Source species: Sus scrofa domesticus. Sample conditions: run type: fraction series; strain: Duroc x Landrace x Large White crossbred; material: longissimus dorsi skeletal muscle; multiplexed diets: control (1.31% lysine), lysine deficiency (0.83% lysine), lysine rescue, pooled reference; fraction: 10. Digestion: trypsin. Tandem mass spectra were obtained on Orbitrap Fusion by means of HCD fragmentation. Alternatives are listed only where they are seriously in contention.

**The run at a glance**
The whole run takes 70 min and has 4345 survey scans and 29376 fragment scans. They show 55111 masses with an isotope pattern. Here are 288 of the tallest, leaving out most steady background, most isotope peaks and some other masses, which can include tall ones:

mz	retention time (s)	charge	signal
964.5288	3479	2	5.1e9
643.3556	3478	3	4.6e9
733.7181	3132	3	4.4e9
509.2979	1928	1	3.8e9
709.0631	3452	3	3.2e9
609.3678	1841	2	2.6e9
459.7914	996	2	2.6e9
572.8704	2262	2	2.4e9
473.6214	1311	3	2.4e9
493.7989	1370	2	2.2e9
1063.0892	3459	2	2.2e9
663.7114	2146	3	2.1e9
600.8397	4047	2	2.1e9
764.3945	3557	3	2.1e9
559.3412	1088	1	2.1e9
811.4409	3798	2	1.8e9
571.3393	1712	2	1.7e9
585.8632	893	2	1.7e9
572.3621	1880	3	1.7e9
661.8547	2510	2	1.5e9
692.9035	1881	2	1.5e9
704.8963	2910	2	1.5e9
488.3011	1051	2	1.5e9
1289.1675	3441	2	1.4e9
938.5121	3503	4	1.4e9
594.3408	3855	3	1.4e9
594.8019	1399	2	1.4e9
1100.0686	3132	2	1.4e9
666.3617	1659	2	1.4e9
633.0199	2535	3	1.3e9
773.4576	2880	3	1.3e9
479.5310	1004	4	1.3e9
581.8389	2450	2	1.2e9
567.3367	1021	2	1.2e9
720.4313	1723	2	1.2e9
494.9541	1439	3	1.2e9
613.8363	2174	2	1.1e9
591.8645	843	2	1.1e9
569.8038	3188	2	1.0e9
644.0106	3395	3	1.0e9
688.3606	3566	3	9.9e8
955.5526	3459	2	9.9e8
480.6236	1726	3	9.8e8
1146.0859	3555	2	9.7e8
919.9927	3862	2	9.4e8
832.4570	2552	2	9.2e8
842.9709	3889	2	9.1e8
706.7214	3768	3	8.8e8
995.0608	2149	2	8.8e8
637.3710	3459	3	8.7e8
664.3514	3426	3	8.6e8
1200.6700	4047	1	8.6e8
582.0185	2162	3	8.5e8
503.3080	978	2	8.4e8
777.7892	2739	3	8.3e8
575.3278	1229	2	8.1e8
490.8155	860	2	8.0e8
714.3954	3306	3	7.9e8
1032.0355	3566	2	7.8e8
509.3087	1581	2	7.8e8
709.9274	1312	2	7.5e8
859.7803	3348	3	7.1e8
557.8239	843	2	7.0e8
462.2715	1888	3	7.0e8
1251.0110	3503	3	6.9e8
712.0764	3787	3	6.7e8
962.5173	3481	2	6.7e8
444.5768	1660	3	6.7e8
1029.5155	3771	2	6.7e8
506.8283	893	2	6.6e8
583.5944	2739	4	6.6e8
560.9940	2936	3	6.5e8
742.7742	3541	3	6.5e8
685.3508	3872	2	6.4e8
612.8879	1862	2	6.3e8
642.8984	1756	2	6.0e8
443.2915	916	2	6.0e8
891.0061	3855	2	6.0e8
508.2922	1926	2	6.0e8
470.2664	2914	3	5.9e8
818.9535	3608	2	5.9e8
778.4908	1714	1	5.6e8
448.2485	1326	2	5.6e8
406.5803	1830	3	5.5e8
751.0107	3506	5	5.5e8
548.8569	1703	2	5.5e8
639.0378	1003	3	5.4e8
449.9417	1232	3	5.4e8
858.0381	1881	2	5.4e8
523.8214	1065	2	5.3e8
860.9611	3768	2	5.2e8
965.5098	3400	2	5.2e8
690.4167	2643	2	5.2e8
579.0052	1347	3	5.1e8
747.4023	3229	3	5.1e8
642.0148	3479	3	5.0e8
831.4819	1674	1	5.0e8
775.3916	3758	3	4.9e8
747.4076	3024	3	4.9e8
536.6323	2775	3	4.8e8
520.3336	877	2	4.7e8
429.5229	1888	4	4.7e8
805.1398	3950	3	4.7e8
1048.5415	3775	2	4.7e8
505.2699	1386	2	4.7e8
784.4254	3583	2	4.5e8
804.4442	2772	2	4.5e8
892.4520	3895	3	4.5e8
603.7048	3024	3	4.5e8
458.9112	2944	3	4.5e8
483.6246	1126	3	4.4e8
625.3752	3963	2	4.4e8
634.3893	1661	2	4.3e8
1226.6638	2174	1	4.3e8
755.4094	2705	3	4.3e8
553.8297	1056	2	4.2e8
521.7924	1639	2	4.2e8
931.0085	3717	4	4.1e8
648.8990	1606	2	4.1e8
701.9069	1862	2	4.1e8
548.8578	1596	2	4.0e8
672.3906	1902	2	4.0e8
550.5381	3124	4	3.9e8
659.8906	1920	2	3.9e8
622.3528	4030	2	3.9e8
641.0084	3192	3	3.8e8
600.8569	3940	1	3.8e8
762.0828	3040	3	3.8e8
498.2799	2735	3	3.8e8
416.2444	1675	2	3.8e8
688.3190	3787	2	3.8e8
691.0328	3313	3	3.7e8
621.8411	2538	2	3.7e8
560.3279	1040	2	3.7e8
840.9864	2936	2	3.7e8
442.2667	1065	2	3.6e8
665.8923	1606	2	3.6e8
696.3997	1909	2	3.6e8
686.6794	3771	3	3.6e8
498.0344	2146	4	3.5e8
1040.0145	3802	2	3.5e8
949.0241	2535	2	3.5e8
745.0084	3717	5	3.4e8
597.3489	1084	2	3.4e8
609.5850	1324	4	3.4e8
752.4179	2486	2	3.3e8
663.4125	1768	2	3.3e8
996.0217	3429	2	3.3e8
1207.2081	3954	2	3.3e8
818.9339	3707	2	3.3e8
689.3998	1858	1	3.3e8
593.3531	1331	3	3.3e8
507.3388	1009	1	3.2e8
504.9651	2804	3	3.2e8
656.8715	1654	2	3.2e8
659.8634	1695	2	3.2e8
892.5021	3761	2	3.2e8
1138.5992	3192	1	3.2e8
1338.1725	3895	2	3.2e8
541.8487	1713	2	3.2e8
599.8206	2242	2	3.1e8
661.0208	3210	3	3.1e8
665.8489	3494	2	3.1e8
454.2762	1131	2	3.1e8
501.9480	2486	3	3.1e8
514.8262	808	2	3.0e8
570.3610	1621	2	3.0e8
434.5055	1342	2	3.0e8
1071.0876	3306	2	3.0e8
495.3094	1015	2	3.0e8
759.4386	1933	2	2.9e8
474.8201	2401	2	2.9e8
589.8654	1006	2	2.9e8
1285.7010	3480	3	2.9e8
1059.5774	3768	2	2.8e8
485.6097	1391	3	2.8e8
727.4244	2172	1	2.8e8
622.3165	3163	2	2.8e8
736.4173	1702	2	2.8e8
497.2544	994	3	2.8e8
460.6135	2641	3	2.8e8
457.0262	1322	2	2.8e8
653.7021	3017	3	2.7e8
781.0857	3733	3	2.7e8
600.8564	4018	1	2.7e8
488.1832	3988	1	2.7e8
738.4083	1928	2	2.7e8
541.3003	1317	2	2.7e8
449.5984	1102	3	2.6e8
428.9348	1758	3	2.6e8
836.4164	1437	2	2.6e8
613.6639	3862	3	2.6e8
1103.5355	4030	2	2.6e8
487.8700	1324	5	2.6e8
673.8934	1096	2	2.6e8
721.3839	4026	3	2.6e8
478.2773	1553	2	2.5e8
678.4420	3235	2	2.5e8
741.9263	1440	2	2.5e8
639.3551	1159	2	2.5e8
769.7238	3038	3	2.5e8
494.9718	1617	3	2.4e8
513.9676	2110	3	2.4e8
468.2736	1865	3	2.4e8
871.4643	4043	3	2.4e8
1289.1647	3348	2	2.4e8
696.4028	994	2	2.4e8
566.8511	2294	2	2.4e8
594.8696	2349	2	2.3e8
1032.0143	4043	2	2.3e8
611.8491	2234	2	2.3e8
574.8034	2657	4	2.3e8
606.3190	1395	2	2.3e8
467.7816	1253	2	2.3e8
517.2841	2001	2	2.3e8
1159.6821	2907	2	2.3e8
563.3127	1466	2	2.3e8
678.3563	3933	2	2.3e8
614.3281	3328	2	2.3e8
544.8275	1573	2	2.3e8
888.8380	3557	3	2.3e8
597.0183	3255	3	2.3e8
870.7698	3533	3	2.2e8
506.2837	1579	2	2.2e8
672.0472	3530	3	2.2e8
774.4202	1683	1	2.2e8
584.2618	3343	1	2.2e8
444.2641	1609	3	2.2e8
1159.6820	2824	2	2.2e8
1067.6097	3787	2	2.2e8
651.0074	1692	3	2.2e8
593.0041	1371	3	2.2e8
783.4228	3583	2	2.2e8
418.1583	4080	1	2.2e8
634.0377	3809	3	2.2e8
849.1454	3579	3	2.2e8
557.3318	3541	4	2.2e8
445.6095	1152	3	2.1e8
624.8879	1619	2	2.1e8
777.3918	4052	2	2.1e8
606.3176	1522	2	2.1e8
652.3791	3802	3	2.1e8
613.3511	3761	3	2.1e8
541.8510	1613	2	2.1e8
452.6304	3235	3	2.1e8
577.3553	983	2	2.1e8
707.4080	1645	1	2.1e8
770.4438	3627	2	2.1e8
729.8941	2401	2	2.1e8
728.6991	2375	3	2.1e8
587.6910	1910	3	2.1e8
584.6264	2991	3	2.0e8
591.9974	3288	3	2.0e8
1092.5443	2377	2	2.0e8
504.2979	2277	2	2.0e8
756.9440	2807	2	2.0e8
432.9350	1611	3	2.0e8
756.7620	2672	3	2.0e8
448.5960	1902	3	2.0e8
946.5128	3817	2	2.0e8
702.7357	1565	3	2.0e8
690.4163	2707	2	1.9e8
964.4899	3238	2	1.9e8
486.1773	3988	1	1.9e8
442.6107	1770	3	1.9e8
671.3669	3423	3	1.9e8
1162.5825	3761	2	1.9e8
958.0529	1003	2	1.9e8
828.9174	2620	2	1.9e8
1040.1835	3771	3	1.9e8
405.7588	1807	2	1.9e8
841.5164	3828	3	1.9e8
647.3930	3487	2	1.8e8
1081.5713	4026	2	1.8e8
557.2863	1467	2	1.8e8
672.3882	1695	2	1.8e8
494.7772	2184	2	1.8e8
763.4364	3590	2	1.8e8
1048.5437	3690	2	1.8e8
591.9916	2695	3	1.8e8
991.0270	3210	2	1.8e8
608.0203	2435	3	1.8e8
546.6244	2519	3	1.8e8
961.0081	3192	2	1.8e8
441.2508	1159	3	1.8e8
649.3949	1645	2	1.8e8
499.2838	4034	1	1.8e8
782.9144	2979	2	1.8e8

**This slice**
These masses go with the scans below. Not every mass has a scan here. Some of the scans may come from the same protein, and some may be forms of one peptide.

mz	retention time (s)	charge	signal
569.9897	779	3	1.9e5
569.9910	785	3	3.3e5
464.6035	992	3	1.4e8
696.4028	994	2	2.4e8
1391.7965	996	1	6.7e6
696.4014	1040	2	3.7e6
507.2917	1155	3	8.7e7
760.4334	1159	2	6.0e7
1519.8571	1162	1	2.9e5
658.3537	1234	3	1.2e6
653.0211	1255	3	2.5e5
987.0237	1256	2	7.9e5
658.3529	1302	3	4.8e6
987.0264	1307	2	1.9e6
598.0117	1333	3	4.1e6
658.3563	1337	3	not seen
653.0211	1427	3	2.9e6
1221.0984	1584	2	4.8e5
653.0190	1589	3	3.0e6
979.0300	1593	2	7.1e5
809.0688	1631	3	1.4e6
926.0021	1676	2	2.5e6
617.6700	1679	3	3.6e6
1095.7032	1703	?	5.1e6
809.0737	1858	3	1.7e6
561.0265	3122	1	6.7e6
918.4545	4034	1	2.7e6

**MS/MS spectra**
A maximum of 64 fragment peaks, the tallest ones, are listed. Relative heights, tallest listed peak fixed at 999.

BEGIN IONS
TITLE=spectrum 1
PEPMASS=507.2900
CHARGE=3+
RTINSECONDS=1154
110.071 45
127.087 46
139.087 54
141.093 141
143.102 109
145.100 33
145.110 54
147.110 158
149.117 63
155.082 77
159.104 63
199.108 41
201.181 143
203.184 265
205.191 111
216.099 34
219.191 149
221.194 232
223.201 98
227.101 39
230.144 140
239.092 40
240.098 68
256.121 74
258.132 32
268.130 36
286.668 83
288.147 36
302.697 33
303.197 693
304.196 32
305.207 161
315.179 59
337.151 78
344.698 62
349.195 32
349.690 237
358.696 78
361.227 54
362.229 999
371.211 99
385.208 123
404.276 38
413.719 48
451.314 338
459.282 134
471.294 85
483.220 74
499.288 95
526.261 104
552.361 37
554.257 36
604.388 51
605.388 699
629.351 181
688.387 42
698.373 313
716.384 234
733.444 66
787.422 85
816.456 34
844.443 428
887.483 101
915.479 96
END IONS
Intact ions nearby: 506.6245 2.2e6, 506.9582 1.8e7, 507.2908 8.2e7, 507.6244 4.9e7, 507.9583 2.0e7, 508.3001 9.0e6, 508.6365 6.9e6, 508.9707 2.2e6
Peptide call: [iTRAQ8plex]-GPP[Oxidation]GSAGAPGK[iTRAQ8plex] 75%
Protein: Alpha1 chain of type I collagen (COL1A1, A0A1S7J210), if the peptide is right
Peak labels: 451.314 -> y1 | 605.388 -> y3 | 303.197 -> y3++ | 733.444 -> y5 | 362.229 -> b1 | 459.282 -> b2 | 629.351 -> b4 | 716.384 -> b5 | 787.422 -> b6 | 844.443 -> b7 | 915.479 -> b8 | 698.373 -> b5-H2O | 688.387 -> a5 | 887.483 -> a8 | 127.087 -> internal-PG-CO | 155.082 -> internal-PG | 216.099 -> internal-GSA | 268.130 -> internal-PP[Oxidation]G

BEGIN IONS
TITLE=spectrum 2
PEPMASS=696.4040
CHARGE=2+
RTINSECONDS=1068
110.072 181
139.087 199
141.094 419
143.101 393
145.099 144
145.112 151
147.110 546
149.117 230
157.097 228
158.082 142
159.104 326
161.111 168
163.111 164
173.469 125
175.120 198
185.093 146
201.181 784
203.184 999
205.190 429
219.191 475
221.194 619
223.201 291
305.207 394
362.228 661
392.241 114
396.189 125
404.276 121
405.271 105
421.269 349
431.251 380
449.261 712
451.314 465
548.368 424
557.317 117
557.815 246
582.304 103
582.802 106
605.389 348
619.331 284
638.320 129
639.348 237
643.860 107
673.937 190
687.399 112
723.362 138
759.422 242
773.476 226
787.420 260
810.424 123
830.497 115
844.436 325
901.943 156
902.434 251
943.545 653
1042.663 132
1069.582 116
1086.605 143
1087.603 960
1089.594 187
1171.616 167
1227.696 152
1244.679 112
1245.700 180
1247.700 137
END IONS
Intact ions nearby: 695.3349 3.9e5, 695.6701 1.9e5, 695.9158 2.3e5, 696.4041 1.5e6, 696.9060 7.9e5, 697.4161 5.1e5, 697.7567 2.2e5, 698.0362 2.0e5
Peptide call: [iTRAQ8plex]-GSP[Oxidation]GPAGPK[iTRAQ8plex] 90%
Protein: Alpha1 chain of type I collagen (COL1A1, A0A1S7J210)
Peak labels: 451.314 -> y1 | 548.368 -> y2 | 605.389 -> y3 | 773.476 -> y5 | 830.497 -> y6 | 943.545 -> y7 | 362.228 -> b1 | 449.261 -> b2 | 619.331 -> b4 | 787.420 -> b6 | 844.436 -> b7 | 431.251 -> b2-H2O | 421.269 -> a2 | 759.422 -> a6 | 687.399 -> prec-H2O++

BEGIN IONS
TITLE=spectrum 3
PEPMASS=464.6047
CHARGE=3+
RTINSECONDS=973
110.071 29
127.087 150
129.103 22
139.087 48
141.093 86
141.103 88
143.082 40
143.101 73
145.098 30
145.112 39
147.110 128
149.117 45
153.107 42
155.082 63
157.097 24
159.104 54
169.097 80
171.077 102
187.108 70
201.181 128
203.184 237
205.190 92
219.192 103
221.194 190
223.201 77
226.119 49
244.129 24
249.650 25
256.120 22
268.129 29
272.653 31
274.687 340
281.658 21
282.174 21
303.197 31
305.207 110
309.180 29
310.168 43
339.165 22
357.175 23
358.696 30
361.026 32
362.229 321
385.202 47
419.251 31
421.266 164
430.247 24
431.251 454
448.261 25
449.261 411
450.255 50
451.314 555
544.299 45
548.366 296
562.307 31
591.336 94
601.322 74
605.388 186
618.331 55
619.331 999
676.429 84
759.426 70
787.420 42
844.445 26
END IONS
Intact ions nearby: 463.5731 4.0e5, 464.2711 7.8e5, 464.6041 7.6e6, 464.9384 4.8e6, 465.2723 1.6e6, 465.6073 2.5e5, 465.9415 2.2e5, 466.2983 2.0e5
The same neutral mass as scan 2, in a different charge state, but 2 min earlier. Shared peaks include scan 2's b1, b2, b4, b6, b7, y1, y2 and y3.
Peptide call: [iTRAQ8plex]-GSP[Oxidation]GPAGPK[iTRAQ8plex] 90%
Protein: Alpha1 chain of type I collagen (COL1A1, A0A1S7J210)
Peak labels: 451.314 -> y1 | 548.366 -> y2 | 274.687 -> y2++ | 605.388 -> y3 | 303.197 -> y3++ | 676.429 -> y4 | 362.229 -> b1 | 449.261 -> b2 | 562.307 -> b3 | 619.331 -> b4 | 787.420 -> b6 | 844.445 -> b7 | 431.251 -> b2-H2O | 544.299 -> b3-H2O | 601.322 -> b4-H2O | 421.266 -> a2 | 591.336 -> a4 | 759.426 -> a6 | 127.087 -> internal-GP-CO | 141.103 -> internal-PA-CO | 143.082 -> internal-P[Oxidation]G-CO | 155.082 -> internal-GP | 169.097 -> internal-PA | 171.077 -> internal-P[Oxidation]G | 226.119 -> internal-GPA | 268.129 -> internal-P[Oxidation]GP | 339.165 -> internal-P[Oxidation]GPA | 305.207 -> cleaved tag

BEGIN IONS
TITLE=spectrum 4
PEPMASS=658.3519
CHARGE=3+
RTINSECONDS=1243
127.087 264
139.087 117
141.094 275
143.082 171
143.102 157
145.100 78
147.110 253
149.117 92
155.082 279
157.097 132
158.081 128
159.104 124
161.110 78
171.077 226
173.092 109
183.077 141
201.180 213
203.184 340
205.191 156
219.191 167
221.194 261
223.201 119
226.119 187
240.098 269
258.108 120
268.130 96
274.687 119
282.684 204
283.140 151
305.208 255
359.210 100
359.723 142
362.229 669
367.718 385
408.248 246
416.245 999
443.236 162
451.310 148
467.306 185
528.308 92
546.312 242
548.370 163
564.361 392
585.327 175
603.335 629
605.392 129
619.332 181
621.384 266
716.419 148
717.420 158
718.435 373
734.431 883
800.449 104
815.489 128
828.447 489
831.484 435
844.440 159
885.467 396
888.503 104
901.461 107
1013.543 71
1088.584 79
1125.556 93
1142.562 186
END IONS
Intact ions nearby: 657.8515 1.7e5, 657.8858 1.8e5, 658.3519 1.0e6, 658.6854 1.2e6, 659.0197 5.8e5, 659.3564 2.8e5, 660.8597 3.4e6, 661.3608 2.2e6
Peptide call: [iTRAQ8plex]-GPSGPQGP[Oxidation]SGPP[Oxidation]GP[Oxidation]K[iTRAQ8plex] 70%
Protein: Alpha1 chain of type I collagen (COL1A1, A0A1S7J210), if the peptide is right
Peak labels: 451.310 -> y1 | 564.361 -> y2 | 282.684 -> y2++ | 621.384 -> y3 | 734.431 -> y4 | 367.718 -> y4++ | 831.484 -> y5 | 416.245 -> y5++ | 888.503 -> y6 | 1088.584 -> y8 | 362.229 -> b1 | 546.312 -> b3 | 603.335 -> b4 | 828.447 -> b6 | 885.467 -> b7 | 1142.562 -> b10 | 716.419 -> y4-H2O | 359.210 -> y4-NH3++ | 528.308 -> b3-H2O | 585.327 -> b4-H2O | 800.449 -> a6 | 127.087 -> internal-GP-CO | 143.082 -> internal-GP[Oxidation]-CO | 155.082 -> internal-GP | 171.077 -> internal-GP[Oxidation] | 226.119 -> internal-PQ | 240.098 -> internal-GP[Oxidation]S-H2O | 258.108 -> internal-GP[Oxidation]S | 283.140 -> internal-GPQ | 305.208 -> cleaved tag

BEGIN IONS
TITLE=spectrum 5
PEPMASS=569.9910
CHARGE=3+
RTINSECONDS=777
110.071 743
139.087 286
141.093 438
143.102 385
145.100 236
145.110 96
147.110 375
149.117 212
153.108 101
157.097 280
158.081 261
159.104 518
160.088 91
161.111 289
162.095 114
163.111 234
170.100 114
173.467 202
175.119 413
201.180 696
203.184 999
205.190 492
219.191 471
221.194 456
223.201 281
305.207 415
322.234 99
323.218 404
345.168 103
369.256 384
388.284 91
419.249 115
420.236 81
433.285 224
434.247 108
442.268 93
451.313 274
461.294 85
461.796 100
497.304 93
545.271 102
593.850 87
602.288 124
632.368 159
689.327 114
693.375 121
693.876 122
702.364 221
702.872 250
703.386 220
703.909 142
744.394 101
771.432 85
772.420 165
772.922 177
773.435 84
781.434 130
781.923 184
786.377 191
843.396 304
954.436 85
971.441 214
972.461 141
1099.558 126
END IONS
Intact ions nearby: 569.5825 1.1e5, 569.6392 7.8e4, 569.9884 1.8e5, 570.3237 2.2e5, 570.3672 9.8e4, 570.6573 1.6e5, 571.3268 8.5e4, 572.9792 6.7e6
Peptide call: [iTRAQ8plex]-K[iTRAQ8plex]QGPSGPSGER 99%
Protein: Alpha1 chain of type I collagen (COL1A1, A0A1S7J210)
Peak labels: 175.119 -> y1 | 545.271 -> y5 | 602.288 -> y6 | 689.327 -> y7 | 345.168 -> y7++ | 786.377 -> y8 | 843.396 -> y9 | 971.441 -> y10 | 369.256 -> b1++ | 433.285 -> b2++ | 461.796 -> b3++ | 954.436 -> y10-NH3

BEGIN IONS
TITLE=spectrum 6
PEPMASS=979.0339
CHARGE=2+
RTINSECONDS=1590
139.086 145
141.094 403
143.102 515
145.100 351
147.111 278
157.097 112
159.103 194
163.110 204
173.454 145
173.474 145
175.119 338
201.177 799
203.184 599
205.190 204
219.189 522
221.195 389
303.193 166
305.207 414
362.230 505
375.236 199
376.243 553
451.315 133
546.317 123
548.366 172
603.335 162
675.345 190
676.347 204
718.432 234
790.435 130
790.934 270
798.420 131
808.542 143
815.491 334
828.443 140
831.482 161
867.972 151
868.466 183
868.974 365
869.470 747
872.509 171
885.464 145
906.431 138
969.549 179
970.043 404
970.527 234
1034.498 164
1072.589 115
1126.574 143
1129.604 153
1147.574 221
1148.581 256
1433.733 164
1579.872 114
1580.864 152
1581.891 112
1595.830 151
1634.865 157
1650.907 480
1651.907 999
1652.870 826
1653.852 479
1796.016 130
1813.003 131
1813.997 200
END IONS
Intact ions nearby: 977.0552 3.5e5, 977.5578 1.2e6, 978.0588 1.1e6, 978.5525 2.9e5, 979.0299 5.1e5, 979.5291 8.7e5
Peptide call: [iTRAQ8plex]-GPSGPQGPSGP[Oxidation]P[Oxidation]GPK[iTRAQ8plex] 55%; else [iTRAQ8plex]-GPSGPQGP[Oxidation]SGPP[Oxidation]GPK[iTRAQ8plex] 20%
These differ only in where the modification sits.
Protein: Alpha1 chain of type I collagen (COL1A1, A0A1S7J210), if the peptide is right
Peak labels (first sequence): 451.315 -> y1 | 548.366 -> y2 | 718.432 -> y4 | 831.482 -> y5 | 1072.589 -> y8 | 1129.604 -> y9 | 1595.830 -> y14 | 798.420 -> y14++ | 362.230 -> b1 | 546.317 -> b3 | 603.335 -> b4 | 828.443 -> b6 | 885.464 -> b7 | 1126.574 -> b10 | 970.527 -> prec-NH3++

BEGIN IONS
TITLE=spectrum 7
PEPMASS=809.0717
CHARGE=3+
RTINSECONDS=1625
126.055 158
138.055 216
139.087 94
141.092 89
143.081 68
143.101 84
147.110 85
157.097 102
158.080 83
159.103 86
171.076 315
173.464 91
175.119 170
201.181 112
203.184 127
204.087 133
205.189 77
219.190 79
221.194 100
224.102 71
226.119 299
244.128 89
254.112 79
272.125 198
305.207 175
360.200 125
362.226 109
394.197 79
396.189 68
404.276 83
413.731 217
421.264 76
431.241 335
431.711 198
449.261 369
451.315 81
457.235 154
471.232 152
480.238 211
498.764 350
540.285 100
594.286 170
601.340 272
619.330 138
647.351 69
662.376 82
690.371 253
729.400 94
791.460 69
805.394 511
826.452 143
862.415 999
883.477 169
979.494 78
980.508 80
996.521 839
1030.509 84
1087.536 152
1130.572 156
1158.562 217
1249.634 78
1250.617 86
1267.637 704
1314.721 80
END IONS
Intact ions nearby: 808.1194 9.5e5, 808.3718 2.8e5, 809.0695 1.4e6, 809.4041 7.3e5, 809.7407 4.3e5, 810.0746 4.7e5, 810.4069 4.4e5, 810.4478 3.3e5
Peptide call: [iTRAQ8plex]-GSP[Oxidation]GADGPAGAP[Oxidation]GTP[Oxidation]GPQGIAGQR 75%
Protein: Alpha1 chain of type I collagen (COL1A1, A0A1S7J210), if the peptide is right
Peak labels: 175.119 -> y1 | 360.200 -> y3 | 431.241 -> y4 | 601.340 -> y6 | 729.400 -> y7 | 826.452 -> y8 | 413.731 -> y8++ | 883.477 -> y9 | 996.521 -> y10 | 498.764 -> y10++ | 1267.637 -> y13 | 449.261 -> b2 | 619.330 -> b4 | 690.371 -> b5 | 805.394 -> b6 | 862.415 -> b7 | 1030.509 -> b9 | 1087.536 -> b10 | 1158.562 -> b11 | 979.494 -> y10-NH3 | 540.285 -> y11-H2O++ | 1249.634 -> y13-H2O | 1250.617 -> y13-NH3 | 421.264 -> a2 | 662.376 -> a5 | 1130.572 -> a11 | 143.081 -> internal-P[Oxidation]G-CO | 171.076 -> internal-P[Oxidation]G | 226.119 -> internal-PQ | 254.112 -> internal-P[Oxidation]GT-H2O | 272.125 -> internal-P[Oxidation]GT | 396.189 -> internal-P[Oxidation]GPQ

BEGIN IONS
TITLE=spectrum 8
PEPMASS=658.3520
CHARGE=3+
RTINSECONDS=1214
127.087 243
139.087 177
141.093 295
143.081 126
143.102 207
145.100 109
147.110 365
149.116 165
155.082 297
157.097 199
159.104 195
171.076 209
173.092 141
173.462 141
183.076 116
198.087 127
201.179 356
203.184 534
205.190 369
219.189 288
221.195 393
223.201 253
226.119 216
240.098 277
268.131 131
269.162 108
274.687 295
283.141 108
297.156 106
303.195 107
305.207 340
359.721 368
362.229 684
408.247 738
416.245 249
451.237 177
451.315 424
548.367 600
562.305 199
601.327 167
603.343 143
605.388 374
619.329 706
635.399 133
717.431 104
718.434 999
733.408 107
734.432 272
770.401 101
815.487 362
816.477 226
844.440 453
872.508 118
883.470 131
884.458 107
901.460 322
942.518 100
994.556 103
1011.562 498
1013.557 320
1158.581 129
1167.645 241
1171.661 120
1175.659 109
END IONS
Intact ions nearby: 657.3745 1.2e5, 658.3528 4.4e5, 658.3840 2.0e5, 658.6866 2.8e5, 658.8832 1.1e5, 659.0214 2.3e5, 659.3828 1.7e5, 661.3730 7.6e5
Peptide call: [iTRAQ8plex]-GP[Oxidation]SGPQGP[Oxidation]SGPP[Oxidation]GPK[iTRAQ8plex] 75%
Protein: Alpha1 chain of type I collagen (COL1A1, A0A1S7J210), if the peptide is right
Peak labels: 451.315 -> y1 | 548.367 -> y2 | 274.687 -> y2++ | 605.388 -> y3 | 303.195 -> y3++ | 718.434 -> y4 | 359.721 -> y4++ | 815.487 -> y5 | 408.247 -> y5++ | 872.508 -> y6 | 362.229 -> b1 | 562.305 -> b3 | 619.329 -> b4 | 844.440 -> b6 | 901.460 -> b7 | 942.518 -> y7-NH3 | 127.087 -> internal-GP-CO | 143.081 -> internal-GP[Oxidation]-CO | 155.082 -> internal-GP | 171.076 -> internal-GP[Oxidation] | 226.119 -> internal-PQ

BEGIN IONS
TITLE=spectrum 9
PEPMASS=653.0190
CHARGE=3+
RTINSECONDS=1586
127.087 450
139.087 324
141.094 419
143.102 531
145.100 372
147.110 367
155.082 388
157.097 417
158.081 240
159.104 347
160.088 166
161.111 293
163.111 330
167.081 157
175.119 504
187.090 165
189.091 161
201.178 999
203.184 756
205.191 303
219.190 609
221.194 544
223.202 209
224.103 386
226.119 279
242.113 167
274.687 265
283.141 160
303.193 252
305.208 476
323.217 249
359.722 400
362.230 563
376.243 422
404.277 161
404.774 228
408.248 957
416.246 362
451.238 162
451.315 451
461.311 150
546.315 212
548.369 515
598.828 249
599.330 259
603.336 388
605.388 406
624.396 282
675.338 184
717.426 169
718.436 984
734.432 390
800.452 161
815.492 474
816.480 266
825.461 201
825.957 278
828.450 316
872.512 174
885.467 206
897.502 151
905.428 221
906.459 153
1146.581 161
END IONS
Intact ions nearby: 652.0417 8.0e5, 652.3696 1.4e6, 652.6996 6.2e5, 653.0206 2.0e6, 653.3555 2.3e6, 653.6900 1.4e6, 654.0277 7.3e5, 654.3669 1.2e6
Peptide call: [iTRAQ8plex]-GPSGPQGP[Oxidation]SGPP[Oxidation]GPK[iTRAQ8plex] 70%
Protein: Alpha1 chain of type I collagen (COL1A1, A0A1S7J210), if the peptide is right
Peak labels: 451.315 -> y1 | 548.369 -> y2 | 274.687 -> y2++ | 605.388 -> y3 | 303.193 -> y3++ | 718.436 -> y4 | 359.722 -> y4++ | 815.492 -> y5 | 408.248 -> y5++ | 872.512 -> y6 | 362.230 -> b1 | 546.315 -> b3 | 603.336 -> b4 | 828.450 -> b6 | 885.467 -> b7 | 800.452 -> a6 | 224.103 -> internal-PSG-H2O | 242.113 -> internal-PSG

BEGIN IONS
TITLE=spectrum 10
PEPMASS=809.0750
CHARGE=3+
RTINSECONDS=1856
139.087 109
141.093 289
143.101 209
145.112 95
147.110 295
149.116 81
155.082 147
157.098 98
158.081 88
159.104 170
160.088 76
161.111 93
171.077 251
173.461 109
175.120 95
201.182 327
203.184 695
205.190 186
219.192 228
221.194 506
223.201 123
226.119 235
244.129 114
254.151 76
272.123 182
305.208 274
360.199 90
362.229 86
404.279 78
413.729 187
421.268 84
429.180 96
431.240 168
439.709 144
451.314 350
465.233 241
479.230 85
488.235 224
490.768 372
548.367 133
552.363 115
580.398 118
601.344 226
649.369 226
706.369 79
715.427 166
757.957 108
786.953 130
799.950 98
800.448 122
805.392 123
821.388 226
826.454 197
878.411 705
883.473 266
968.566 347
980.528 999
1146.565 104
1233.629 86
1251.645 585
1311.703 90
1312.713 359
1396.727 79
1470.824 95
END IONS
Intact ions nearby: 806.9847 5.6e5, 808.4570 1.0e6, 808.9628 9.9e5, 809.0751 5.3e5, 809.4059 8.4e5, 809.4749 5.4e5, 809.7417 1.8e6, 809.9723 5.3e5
Peptide call: [iTRAQ8plex]-GSP[Oxidation]GADGP[Oxidation]AGAP[Oxidation]GTPGPQGIAGQR 35%
Protein: Alpha1 chain of type I collagen (COL1A1, A0A1S7J210), if the peptide is right
Peak labels: 175.120 -> y1 | 360.199 -> y3 | 431.240 -> y4 | 601.344 -> y6 | 826.454 -> y8 | 413.729 -> y8++ | 883.473 -> y9 | 980.528 -> y10 | 490.768 -> y10++ | 1251.645 -> y13 | 362.229 -> b1 | 805.392 -> b6 | 1233.629 -> y13-H2O | 421.268 -> a2 | 272.123 -> internal-P[Oxidation]GT

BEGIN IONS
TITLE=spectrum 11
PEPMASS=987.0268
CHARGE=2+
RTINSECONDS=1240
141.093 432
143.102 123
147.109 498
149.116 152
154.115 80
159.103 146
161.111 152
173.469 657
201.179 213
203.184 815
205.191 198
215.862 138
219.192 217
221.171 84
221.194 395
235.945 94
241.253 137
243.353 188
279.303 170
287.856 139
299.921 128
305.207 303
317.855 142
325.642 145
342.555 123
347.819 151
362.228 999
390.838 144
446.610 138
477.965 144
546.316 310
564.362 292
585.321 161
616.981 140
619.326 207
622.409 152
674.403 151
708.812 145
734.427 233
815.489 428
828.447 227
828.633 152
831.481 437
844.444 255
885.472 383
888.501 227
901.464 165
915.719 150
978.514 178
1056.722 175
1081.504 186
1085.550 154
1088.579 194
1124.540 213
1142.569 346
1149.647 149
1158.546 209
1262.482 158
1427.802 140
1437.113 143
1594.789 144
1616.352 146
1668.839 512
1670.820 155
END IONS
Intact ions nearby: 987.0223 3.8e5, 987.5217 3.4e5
Peptide call: [iTRAQ8plex]-GPSGPQGP[Oxidation]SGPP[Oxidation]GP[Oxidation]K[iTRAQ8plex] 70%
Protein: Alpha1 chain of type I collagen (COL1A1, A0A1S7J210), if the peptide is right
Peak labels: 564.362 -> y2 | 734.427 -> y4 | 831.481 -> y5 | 888.501 -> y6 | 1088.579 -> y8 | 362.228 -> b1 | 546.316 -> b3 | 828.447 -> b6 | 885.472 -> b7 | 1085.550 -> b9 | 1142.569 -> b10 | 1594.789 -> y14-NH3 | 585.321 -> b4-H2O | 1124.540 -> b10-H2O | 978.514 -> prec-NH3++

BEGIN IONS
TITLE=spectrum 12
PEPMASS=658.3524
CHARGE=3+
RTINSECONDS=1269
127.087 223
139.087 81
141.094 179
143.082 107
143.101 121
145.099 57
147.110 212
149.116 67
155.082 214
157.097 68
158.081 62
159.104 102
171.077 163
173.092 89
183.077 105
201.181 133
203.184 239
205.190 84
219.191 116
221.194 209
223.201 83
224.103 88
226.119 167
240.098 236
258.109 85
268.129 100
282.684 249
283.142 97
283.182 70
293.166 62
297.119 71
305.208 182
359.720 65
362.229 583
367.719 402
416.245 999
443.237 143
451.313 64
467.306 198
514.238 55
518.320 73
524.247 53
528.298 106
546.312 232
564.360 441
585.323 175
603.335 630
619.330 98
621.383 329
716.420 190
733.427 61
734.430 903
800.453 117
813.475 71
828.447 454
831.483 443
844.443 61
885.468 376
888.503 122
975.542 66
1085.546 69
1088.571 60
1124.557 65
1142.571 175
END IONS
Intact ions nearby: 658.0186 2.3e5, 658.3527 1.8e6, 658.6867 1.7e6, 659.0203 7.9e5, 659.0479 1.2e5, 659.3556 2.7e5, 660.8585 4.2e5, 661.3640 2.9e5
Peptide call: [iTRAQ8plex]-GPSGPQGP[Oxidation]SGPP[Oxidation]GP[Oxidation]K[iTRAQ8plex] 90%
Protein: Alpha1 chain of type I collagen (COL1A1, A0A1S7J210)
Peak labels: 451.313 -> y1 | 564.360 -> y2 | 282.684 -> y2++ | 621.383 -> y3 | 734.430 -> y4 | 367.719 -> y4++ | 831.483 -> y5 | 416.245 -> y5++ | 888.503 -> y6 | 975.542 -> y7 | 1088.571 -> y8 | 362.229 -> b1 | 546.312 -> b3 | 603.335 -> b4 | 828.447 -> b6 | 885.468 -> b7 | 1085.546 -> b9 | 1142.571 -> b10 | 716.420 -> y4-H2O | 528.298 -> b3-H2O | 585.323 -> b4-H2O | 1124.557 -> b10-H2O | 518.320 -> a3 | 800.453 -> a6 | 127.087 -> internal-GP-CO | 143.082 -> internal-GP[Oxidation]-CO | 155.082 -> internal-GP | 171.077 -> internal-GP[Oxidation] | 226.119 -> internal-PQ | 240.098 -> internal-GP[Oxidation]S-H2O | 258.109 -> internal-GP[Oxidation]S | 268.129 -> internal-GPP[Oxidation]

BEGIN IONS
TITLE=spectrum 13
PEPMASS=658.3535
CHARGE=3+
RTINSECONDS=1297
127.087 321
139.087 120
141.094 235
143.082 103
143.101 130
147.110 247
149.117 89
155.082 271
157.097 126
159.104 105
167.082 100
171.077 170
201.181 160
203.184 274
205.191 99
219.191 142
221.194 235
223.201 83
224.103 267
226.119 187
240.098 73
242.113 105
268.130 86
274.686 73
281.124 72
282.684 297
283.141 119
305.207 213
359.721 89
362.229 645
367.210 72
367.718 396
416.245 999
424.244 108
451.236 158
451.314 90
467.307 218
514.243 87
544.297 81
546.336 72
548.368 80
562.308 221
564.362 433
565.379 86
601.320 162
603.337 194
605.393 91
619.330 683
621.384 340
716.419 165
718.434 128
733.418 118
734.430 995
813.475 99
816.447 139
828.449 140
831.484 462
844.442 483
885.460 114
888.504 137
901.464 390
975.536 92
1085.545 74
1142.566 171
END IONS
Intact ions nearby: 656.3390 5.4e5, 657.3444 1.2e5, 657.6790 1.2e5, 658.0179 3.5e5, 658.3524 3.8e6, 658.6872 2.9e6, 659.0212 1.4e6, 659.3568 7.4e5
The same precursor as scan 12 and at about the same time. A modification may sit on another residue here, which would move the fragments between the two sites. The peaks in common include scan 12's y2++, y3, y4, y4++, y5, y5++, y6 and y7.
Peptide call: [iTRAQ8plex]-GP[Oxidation]SGPQGPSGPP[Oxidation]GP[Oxidation]K[iTRAQ8plex] 70%
Protein: Alpha1 chain of type I collagen (COL1A1, A0A1S7J210), if the peptide is right
Peak labels: 451.314 -> y1 | 564.362 -> y2 | 282.684 -> y2++ | 621.384 -> y3 | 734.430 -> y4 | 367.718 -> y4++ | 831.484 -> y5 | 416.245 -> y5++ | 888.504 -> y6 | 975.536 -> y7 | 362.229 -> b1 | 562.308 -> b3 | 619.330 -> b4 | 844.442 -> b6 | 901.464 -> b7 | 1085.545 -> b9 | 1142.566 -> b10 | 716.419 -> y4-H2O | 544.297 -> b3-H2O | 601.320 -> b4-H2O | 816.447 -> a6 | 127.087 -> internal-GP-CO | 143.082 -> internal-P[Oxidation]G-CO | 155.082 -> internal-GP | 171.077 -> internal-P[Oxidation]G | 224.103 -> internal-SGP-H2O | 226.119 -> internal-PQ | 242.113 -> internal-SGP | 268.130 -> internal-GPP[Oxidation]

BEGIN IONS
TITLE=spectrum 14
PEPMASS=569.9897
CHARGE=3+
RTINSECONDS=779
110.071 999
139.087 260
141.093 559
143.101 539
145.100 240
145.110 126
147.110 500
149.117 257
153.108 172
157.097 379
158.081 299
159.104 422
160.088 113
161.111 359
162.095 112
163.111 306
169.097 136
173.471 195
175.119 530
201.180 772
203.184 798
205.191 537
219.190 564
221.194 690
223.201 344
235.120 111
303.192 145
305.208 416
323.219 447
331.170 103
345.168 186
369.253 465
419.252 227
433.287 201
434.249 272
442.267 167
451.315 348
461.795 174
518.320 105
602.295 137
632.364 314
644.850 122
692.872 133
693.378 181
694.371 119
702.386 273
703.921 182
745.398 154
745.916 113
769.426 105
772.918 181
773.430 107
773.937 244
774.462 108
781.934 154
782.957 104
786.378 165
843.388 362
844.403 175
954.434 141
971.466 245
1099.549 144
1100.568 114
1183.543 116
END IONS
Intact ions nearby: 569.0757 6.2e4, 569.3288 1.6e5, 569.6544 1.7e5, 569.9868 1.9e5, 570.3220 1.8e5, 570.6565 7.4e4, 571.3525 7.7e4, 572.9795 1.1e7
The same precursor as scan 5 and at about the same time. The peaks in common include scan 5's b1++, b2++, b3++, y1, y6, y7++, y8 and y9.
Peptide call: [iTRAQ8plex]-K[iTRAQ8plex]QGPSGPSGER 85%
Protein: Alpha1 chain of type I collagen (COL1A1, A0A1S7J210)
Peak labels: 175.119 -> y1 | 602.295 -> y6 | 345.168 -> y7++ | 786.378 -> y8 | 843.388 -> y9 | 971.466 -> y10 | 369.253 -> b1++ | 433.287 -> b2++ | 461.795 -> b3++ | 954.434 -> y10-NH3

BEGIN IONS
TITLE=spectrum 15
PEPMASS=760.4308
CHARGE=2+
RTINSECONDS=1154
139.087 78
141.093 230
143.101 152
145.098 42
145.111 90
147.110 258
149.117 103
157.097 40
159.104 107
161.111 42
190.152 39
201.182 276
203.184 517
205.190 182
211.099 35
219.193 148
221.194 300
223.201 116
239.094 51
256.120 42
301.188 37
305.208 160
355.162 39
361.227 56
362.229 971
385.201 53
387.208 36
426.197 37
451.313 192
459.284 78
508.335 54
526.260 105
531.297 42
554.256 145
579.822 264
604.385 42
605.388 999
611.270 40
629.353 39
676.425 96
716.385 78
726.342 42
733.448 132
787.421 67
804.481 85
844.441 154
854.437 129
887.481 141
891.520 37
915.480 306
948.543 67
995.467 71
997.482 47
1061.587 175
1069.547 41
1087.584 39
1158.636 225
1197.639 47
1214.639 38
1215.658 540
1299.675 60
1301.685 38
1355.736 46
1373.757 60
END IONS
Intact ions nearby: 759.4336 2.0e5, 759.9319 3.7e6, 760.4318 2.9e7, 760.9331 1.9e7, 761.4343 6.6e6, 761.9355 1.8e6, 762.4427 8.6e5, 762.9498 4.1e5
Peptide call: [iTRAQ8plex]-GPP[Oxidation]GSAGAPGK[iTRAQ8plex] 90%
Protein: Alpha1 chain of type I collagen (COL1A1, A0A1S7J210)
Peak labels: 451.313 -> y1 | 508.335 -> y2 | 605.388 -> y3 | 676.425 -> y4 | 733.448 -> y5 | 804.481 -> y6 | 891.520 -> y7 | 948.543 -> y8 | 1061.587 -> y9 | 531.297 -> y9++ | 1158.636 -> y10 | 579.822 -> y10++ | 362.229 -> b1 | 459.284 -> b2 | 629.353 -> b4 | 716.385 -> b5 | 787.421 -> b6 | 844.441 -> b7 | 915.480 -> b8 | 1069.547 -> b10 | 887.481 -> a8 | 355.162 -> internal-PP[Oxidation]GS | 426.197 -> internal-PP[Oxidation]GSA

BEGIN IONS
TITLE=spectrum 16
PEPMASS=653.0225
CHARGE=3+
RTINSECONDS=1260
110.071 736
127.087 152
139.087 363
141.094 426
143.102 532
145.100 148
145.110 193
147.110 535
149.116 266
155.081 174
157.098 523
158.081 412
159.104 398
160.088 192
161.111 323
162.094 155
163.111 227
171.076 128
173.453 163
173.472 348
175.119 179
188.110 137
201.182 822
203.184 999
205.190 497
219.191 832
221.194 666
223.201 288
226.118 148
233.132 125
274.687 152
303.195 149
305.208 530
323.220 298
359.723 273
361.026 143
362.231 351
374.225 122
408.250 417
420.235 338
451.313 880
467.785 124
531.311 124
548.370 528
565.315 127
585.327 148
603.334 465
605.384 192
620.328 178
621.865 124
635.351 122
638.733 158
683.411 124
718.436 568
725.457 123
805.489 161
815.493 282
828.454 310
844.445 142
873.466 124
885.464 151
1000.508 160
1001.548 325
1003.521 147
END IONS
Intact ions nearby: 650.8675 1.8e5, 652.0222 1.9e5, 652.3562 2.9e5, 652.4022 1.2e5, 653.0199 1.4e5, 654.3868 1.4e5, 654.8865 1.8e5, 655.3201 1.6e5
Relative to scan 12, this peptide measures about 15.99 Da lighter. The peaks in common include that scan's b1, b4, b6, b7 and y1. Moved by the same mass, divided by the ion's charge: scan 12's y2 to 548.370, y2++ to 274.687, y3 to 605.384, y4 to 718.436, y4++ to 359.723.
Peptide call: [iTRAQ8plex]-GPSGPQGP[Oxidation]SGPP[Oxidation]GPK[iTRAQ8plex] 65%; else [iTRAQ8plex]-GPSGP[Oxidation]QGPSGPP[Oxidation]GPK[iTRAQ8plex] 5%
These differ only in where the modification sits.
Protein: Alpha1 chain of type I collagen (COL1A1, A0A1S7J210), if the peptide is right
Peak labels (first sequence): 451.313 -> y1 | 548.370 -> y2 | 274.687 -> y2++ | 605.384 -> y3 | 303.195 -> y3++ | 718.436 -> y4 | 359.723 -> y4++ | 815.493 -> y5 | 408.250 -> y5++ | 565.315 -> y9++ | 362.231 -> b1 | 603.334 -> b4 | 828.454 -> b6 | 885.464 -> b7 | 620.328 -> y10-H2O++ | 585.327 -> b4-H2O

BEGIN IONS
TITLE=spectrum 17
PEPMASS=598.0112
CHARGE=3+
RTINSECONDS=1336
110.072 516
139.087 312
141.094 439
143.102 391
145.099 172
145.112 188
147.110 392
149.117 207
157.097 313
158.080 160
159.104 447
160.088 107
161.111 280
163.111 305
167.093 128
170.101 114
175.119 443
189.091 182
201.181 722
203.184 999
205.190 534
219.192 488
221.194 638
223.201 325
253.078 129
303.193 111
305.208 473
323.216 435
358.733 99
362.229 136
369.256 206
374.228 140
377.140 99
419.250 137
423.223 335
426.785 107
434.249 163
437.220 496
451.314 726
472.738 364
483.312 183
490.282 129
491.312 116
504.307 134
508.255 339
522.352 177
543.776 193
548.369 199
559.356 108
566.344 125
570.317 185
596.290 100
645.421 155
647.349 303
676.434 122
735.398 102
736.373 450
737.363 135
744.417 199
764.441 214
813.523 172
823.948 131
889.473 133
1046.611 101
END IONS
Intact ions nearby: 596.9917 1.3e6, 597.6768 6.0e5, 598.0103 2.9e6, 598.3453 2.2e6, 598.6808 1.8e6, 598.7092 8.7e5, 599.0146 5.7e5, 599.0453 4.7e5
Peptide call: unknown

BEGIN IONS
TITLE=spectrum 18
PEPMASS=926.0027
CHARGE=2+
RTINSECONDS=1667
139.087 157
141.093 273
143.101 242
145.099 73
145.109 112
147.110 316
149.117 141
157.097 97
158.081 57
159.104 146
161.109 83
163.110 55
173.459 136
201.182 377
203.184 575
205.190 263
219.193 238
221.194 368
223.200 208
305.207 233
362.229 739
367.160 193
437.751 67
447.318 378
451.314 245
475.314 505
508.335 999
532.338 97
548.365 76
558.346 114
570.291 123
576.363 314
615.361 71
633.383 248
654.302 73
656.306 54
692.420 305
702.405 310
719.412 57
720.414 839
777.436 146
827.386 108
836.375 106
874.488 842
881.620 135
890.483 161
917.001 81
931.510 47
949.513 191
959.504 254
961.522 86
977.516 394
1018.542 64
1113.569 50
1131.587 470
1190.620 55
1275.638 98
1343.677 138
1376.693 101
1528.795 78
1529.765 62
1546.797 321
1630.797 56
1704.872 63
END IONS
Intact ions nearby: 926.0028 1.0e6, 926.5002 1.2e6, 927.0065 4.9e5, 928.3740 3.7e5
Peptide call: [iTRAQ8plex]-GLTGSP[Oxidation]GSPGPDGK[iTRAQ8plex] 75%
Protein: Alpha1 chain of type I collagen (COL1A1, A0A1S7J210), if the peptide is right
Peak labels: 451.314 -> y1 | 508.335 -> y2 | 777.436 -> y5 | 874.488 -> y6 | 961.522 -> y7 | 1018.542 -> y8 | 1275.638 -> y11 | 1376.693 -> y12 | 362.229 -> b1 | 475.314 -> b2 | 576.363 -> b3 | 633.383 -> b4 | 720.414 -> b5 | 890.483 -> b7 | 977.516 -> b8 | 1131.587 -> b10 | 1343.677 -> b12 | 558.346 -> b3-H2O | 702.405 -> b5-H2O | 959.504 -> b8-H2O | 1113.569 -> b10-H2O | 447.318 -> a2 | 548.365 -> a3 | 692.420 -> a5 | 917.001 -> prec-H2O++ | 367.160 -> internal-PGPD

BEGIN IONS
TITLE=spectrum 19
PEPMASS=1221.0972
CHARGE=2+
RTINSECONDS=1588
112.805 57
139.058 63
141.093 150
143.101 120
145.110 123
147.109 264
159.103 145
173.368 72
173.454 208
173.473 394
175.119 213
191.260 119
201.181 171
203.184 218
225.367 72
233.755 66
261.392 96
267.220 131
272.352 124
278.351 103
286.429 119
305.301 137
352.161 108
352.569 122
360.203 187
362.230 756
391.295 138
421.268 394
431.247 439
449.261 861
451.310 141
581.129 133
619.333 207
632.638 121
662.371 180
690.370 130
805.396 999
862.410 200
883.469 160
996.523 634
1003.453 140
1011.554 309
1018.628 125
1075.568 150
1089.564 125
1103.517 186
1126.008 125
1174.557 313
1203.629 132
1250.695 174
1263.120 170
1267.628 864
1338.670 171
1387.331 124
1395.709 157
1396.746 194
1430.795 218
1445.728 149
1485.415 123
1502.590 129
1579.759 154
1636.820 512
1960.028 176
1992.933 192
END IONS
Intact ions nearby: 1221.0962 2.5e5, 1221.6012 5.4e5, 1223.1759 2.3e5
Peptide call: [iTRAQ8plex]-GSP[Oxidation]GADGP[Oxidation]AGAP[Oxidation]GTP[Oxidation]GPQGIAGQR 70%
Protein: Alpha1 chain of type I collagen (COL1A1, A0A1S7J210), if the peptide is right
Peak labels: 175.119 -> y1 | 360.203 -> y3 | 883.469 -> y9 | 996.523 -> y10 | 1267.628 -> y13 | 1338.670 -> y14 | 1395.709 -> y15 | 1579.759 -> y17 | 1636.820 -> y18 | 1992.933 -> y22 | 362.230 -> b1 | 449.261 -> b2 | 619.333 -> b4 | 690.370 -> b5 | 805.396 -> b6 | 862.410 -> b7 | 1103.517 -> b10 | 1174.557 -> b11 | 421.268 -> a2 | 662.371 -> a5

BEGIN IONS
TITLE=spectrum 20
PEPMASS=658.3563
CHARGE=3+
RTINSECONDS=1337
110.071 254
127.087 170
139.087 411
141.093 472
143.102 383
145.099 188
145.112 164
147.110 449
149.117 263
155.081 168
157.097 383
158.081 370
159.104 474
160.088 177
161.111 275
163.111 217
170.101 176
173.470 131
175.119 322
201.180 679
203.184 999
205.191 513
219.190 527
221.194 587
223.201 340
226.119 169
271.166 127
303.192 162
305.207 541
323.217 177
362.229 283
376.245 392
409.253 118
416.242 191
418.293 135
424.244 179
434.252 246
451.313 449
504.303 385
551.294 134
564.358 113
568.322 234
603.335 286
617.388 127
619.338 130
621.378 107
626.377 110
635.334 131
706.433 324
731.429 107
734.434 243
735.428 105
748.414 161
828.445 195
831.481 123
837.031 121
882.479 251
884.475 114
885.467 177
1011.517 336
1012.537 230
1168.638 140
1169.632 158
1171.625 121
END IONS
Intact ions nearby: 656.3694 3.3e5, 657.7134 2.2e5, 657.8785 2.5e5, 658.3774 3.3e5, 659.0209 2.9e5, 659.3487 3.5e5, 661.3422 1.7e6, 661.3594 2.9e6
Peptide call: [iTRAQ8plex]-GPSGPQGP[Oxidation]SGPP[Oxidation]GP[Oxidation]K[iTRAQ8plex] 35%
Protein: Alpha1 chain of type I collagen (COL1A1, A0A1S7J210), if the peptide is right
Peak labels: 451.313 -> y1 | 564.358 -> y2 | 621.378 -> y3 | 734.434 -> y4 | 831.481 -> y5 | 416.242 -> y5++ | 362.229 -> b1 | 603.335 -> b4 | 828.445 -> b6 | 885.467 -> b7 | 305.207 -> cleaved tag

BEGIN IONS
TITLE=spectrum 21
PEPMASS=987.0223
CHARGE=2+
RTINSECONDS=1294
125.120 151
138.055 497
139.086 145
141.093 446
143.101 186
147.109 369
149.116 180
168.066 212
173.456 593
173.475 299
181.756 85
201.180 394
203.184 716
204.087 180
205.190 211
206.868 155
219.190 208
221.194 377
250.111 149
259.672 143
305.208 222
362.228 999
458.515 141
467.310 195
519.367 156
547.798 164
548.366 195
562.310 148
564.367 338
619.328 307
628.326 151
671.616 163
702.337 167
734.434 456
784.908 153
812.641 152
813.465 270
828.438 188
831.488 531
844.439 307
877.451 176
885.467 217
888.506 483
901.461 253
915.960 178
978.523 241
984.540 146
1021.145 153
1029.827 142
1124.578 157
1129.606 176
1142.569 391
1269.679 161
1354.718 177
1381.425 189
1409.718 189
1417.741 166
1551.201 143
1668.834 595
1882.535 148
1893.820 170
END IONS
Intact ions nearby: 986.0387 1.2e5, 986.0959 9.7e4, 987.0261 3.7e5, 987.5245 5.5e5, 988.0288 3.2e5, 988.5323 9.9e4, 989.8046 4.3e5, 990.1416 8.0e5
Same neutral mass as scan 12, in a different charge state and at about the same time. A modification may sit on another residue here, which would move the fragments between the two sites. Recurring here: scan 12's b1, b10, y2, y4, y5 and y6.
Peptide call: [iTRAQ8plex]-GP[Oxidation]SGPQGPSGPP[Oxidation]GP[Oxidation]K[iTRAQ8plex] 70%
Protein: Alpha1 chain of type I collagen (COL1A1, A0A1S7J210), if the peptide is right
Peak labels: 564.367 -> y2 | 734.434 -> y4 | 831.488 -> y5 | 888.506 -> y6 | 1129.606 -> y9 | 1354.718 -> y11 | 362.228 -> b1 | 562.310 -> b3 | 619.328 -> b4 | 844.439 -> b6 | 901.461 -> b7 | 1142.569 -> b10 | 978.523 -> prec-NH3++ | 305.208 -> cleaved tag

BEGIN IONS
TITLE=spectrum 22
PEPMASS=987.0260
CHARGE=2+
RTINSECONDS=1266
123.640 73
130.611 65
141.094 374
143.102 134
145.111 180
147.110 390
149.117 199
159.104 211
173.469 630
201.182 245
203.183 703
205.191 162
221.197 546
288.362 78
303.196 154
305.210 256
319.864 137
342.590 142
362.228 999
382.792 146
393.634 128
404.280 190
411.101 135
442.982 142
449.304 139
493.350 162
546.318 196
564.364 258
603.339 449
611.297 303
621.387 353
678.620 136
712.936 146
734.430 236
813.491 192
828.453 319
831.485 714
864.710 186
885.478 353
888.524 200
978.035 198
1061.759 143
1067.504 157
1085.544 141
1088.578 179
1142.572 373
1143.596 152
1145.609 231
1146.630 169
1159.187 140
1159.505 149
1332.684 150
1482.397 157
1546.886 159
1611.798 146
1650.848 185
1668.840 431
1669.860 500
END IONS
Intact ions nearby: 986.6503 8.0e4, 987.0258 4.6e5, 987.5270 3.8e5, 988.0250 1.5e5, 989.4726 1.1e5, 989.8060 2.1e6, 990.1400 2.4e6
Same neutral mass as scan 12, in a different charge state and at about the same time. Shared peaks include scan 12's b9, b10, y2, y3, y4, y5, y6 and y8.
Peptide call: [iTRAQ8plex]-GPSGPQGP[Oxidation]SGPP[Oxidation]GP[Oxidation]K[iTRAQ8plex] 75%
Protein: Alpha1 chain of type I collagen (COL1A1, A0A1S7J210), if the peptide is right
Peak labels: 564.364 -> y2 | 621.387 -> y3 | 734.430 -> y4 | 831.485 -> y5 | 888.524 -> y6 | 1088.578 -> y8 | 1145.609 -> y9 | 1611.798 -> y14 | 362.228 -> b1 | 546.318 -> b3 | 603.339 -> b4 | 828.453 -> b6 | 885.478 -> b7 | 1085.544 -> b9 | 1142.572 -> b10 | 978.035 -> prec-H2O++ | 305.210 -> cleaved tag

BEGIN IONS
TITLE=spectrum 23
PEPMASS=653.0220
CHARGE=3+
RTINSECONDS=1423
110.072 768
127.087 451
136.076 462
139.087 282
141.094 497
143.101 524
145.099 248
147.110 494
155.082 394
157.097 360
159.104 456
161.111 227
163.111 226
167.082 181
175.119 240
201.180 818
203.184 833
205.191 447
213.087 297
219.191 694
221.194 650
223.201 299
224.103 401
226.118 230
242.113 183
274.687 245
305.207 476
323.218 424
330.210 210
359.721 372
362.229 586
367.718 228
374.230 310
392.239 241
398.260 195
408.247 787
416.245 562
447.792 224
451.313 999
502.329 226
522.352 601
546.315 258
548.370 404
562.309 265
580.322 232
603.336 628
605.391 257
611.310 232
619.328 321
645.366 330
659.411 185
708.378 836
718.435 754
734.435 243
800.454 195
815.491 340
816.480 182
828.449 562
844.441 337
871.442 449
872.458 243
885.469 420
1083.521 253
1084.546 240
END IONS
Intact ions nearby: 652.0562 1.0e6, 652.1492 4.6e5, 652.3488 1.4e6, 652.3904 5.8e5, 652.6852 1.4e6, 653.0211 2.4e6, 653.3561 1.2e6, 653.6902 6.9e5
Against scan 12, the neutral mass is about 15.99 Da lighter. Recurring here: scan 12's b1, b3, b4, b6, b7 and y1. Moved by the same mass, divided by the ion's charge: that scan's y2 to 548.370, y2++ to 274.687, y3 to 605.391, y4 to 718.435, y4++ to 359.721.
Peptide call: [iTRAQ8plex]-GPSGPQGP[Oxidation]SGPP[Oxidation]GPK[iTRAQ8plex] 65%; else [iTRAQ8plex]-GPSGPQGPSGP[Oxidation]P[Oxidation]GPK[iTRAQ8plex] 5%
These differ only in where the modification sits.
Protein: Alpha1 chain of type I collagen (COL1A1, A0A1S7J210), if the peptide is right
Peak labels (first sequence): 451.313 -> y1 | 548.370 -> y2 | 274.687 -> y2++ | 605.391 -> y3 | 718.435 -> y4 | 359.721 -> y4++ | 815.491 -> y5 | 408.247 -> y5++ | 362.229 -> b1 | 546.315 -> b3 | 603.336 -> b4 | 828.449 -> b6 | 885.469 -> b7 | 800.454 -> a6 | 224.103 -> internal-PSG-H2O | 242.113 -> internal-PSG

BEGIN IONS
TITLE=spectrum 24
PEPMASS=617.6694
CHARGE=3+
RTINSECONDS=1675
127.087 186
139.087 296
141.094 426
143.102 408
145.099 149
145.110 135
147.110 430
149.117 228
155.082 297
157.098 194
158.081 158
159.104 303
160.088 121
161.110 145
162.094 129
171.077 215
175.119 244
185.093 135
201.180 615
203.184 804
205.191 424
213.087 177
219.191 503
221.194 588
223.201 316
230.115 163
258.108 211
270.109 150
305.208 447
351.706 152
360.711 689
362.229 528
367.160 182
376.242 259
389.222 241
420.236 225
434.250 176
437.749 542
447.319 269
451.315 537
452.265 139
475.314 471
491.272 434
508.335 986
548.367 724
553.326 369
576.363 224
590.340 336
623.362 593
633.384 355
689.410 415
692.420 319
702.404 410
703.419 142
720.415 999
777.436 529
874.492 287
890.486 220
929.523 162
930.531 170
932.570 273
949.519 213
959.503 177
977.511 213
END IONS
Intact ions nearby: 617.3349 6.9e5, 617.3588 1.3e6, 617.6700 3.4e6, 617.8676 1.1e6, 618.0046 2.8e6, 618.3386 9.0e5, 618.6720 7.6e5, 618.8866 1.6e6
Peptide call: [iTRAQ8plex]-GLTGSP[Oxidation]GSPGPDGK[iTRAQ8plex] 70%
Protein: Alpha1 chain of type I collagen (COL1A1, A0A1S7J210), if the peptide is right
Peak labels: 451.315 -> y1 | 508.335 -> y2 | 623.362 -> y3 | 360.711 -> y4++ | 777.436 -> y5 | 389.222 -> y5++ | 874.492 -> y6 | 437.749 -> y6++ | 362.229 -> b1 | 475.314 -> b2 | 576.363 -> b3 | 633.384 -> b4 | 720.415 -> b5 | 890.486 -> b7 | 977.511 -> b8 | 351.706 -> y4-H2O++ | 702.404 -> b5-H2O | 959.503 -> b8-H2O | 447.319 -> a2 | 548.367 -> a3 | 692.420 -> a5 | 949.519 -> a8 | 127.087 -> internal-PG-CO | 155.082 -> internal-PG | 171.077 -> internal-P[Oxidation]G | 213.087 -> internal-PD | 258.108 -> internal-GSP[Oxidation] | 270.109 -> internal-GPD | 367.160 -> internal-PGPD

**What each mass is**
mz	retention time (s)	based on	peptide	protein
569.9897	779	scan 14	[iTRAQ8plex]-K[iTRAQ8plex]QGPSGPSGER	COL1A1
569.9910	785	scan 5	[iTRAQ8plex]-K[iTRAQ8plex]QGPSGPSGER	COL1A1
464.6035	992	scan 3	[iTRAQ8plex]-GSP[Oxidation]GPAGPK[iTRAQ8plex]	COL1A1
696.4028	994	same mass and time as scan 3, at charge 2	[iTRAQ8plex]-GSP[Oxidation]GPAGPK[iTRAQ8plex]	COL1A1
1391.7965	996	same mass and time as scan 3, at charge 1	[iTRAQ8plex]-GSP[Oxidation]GPAGPK[iTRAQ8plex]	COL1A1
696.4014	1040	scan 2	[iTRAQ8plex]-GSP[Oxidation]GPAGPK[iTRAQ8plex]	COL1A1
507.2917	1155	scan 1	[iTRAQ8plex]-GPP[Oxidation]GSAGAPGK[iTRAQ8plex] (uncertain)	COL1A1, if the peptide is right
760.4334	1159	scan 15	[iTRAQ8plex]-GPP[Oxidation]GSAGAPGK[iTRAQ8plex]	COL1A1
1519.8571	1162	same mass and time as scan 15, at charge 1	[iTRAQ8plex]-GPP[Oxidation]GSAGAPGK[iTRAQ8plex]	COL1A1
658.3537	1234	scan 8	[iTRAQ8plex]-GP[Oxidation]SGPQGP[Oxidation]SGPP[Oxidation]GPK[iTRAQ8plex] (uncertain)	COL1A1, if the peptide is right
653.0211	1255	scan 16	[iTRAQ8plex]-GPSGPQGP[Oxidation]SGPP[Oxidation]GPK[iTRAQ8plex] (uncertain)	COL1A1, if the peptide is right
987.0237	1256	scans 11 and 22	[iTRAQ8plex]-GPSGPQGP[Oxidation]SGPP[Oxidation]GP[Oxidation]K[iTRAQ8plex] (uncertain)	COL1A1, if the peptide is right
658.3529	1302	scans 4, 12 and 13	[iTRAQ8plex]-GPSGPQGP[Oxidation]SGPP[Oxidation]GP[Oxidation]K[iTRAQ8plex]	COL1A1
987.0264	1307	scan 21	[iTRAQ8plex]-GP[Oxidation]SGPQGPSGPP[Oxidation]GP[Oxidation]K[iTRAQ8plex] (uncertain)	COL1A1, if the peptide is right
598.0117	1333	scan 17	unassigned	-
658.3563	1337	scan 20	[iTRAQ8plex]-GPSGPQGP[Oxidation]SGPP[Oxidation]GP[Oxidation]K[iTRAQ8plex] (only a guess)	COL1A1, if the peptide is right
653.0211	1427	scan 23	[iTRAQ8plex]-GPSGPQGP[Oxidation]SGPP[Oxidation]GPK[iTRAQ8plex] (uncertain)	COL1A1, if the peptide is right
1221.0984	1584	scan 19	[iTRAQ8plex]-GSP[Oxidation]GADGP[Oxidation]AGAP[Oxidation]GTP[Oxidation]GPQGIAGQR (uncertain)	COL1A1, if the peptide is right
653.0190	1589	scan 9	[iTRAQ8plex]-GPSGPQGP[Oxidation]SGPP[Oxidation]GPK[iTRAQ8plex] (uncertain)	COL1A1, if the peptide is right
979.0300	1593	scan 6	[iTRAQ8plex]-GPSGPQGPSGP[Oxidation]P[Oxidation]GPK[iTRAQ8plex] (uncertain)	COL1A1, if the peptide is right
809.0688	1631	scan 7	[iTRAQ8plex]-GSP[Oxidation]GADGPAGAP[Oxidation]GTP[Oxidation]GPQGIAGQR (uncertain)	COL1A1, if the peptide is right
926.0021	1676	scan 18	[iTRAQ8plex]-GLTGSP[Oxidation]GSPGPDGK[iTRAQ8plex] (uncertain)	COL1A1, if the peptide is right
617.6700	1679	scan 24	[iTRAQ8plex]-GLTGSP[Oxidation]GSPGPDGK[iTRAQ8plex] (uncertain)	COL1A1, if the peptide is right
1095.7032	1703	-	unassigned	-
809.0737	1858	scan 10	[iTRAQ8plex]-GSP[Oxidation]GADGP[Oxidation]AGAP[Oxidation]GTPGPQGIAGQR (only a guess)	COL1A1, if the peptide is right
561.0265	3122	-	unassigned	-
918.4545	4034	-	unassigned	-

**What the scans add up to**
- Scans 2, 3, 5, 12, 14 and 15: 4 peptides of Alpha1 chain of type I collagen (COL1A1, A0A1S7J210). These scans cover residues 418-432, 514-522, 986-996 and 1144-1154 of its 1466 residues. Scans 1, 4, 6, 7, 8, 9, 10, 11, 13, 16, 18, 19, 20, 21, 22, 23 and 24 may belong here too.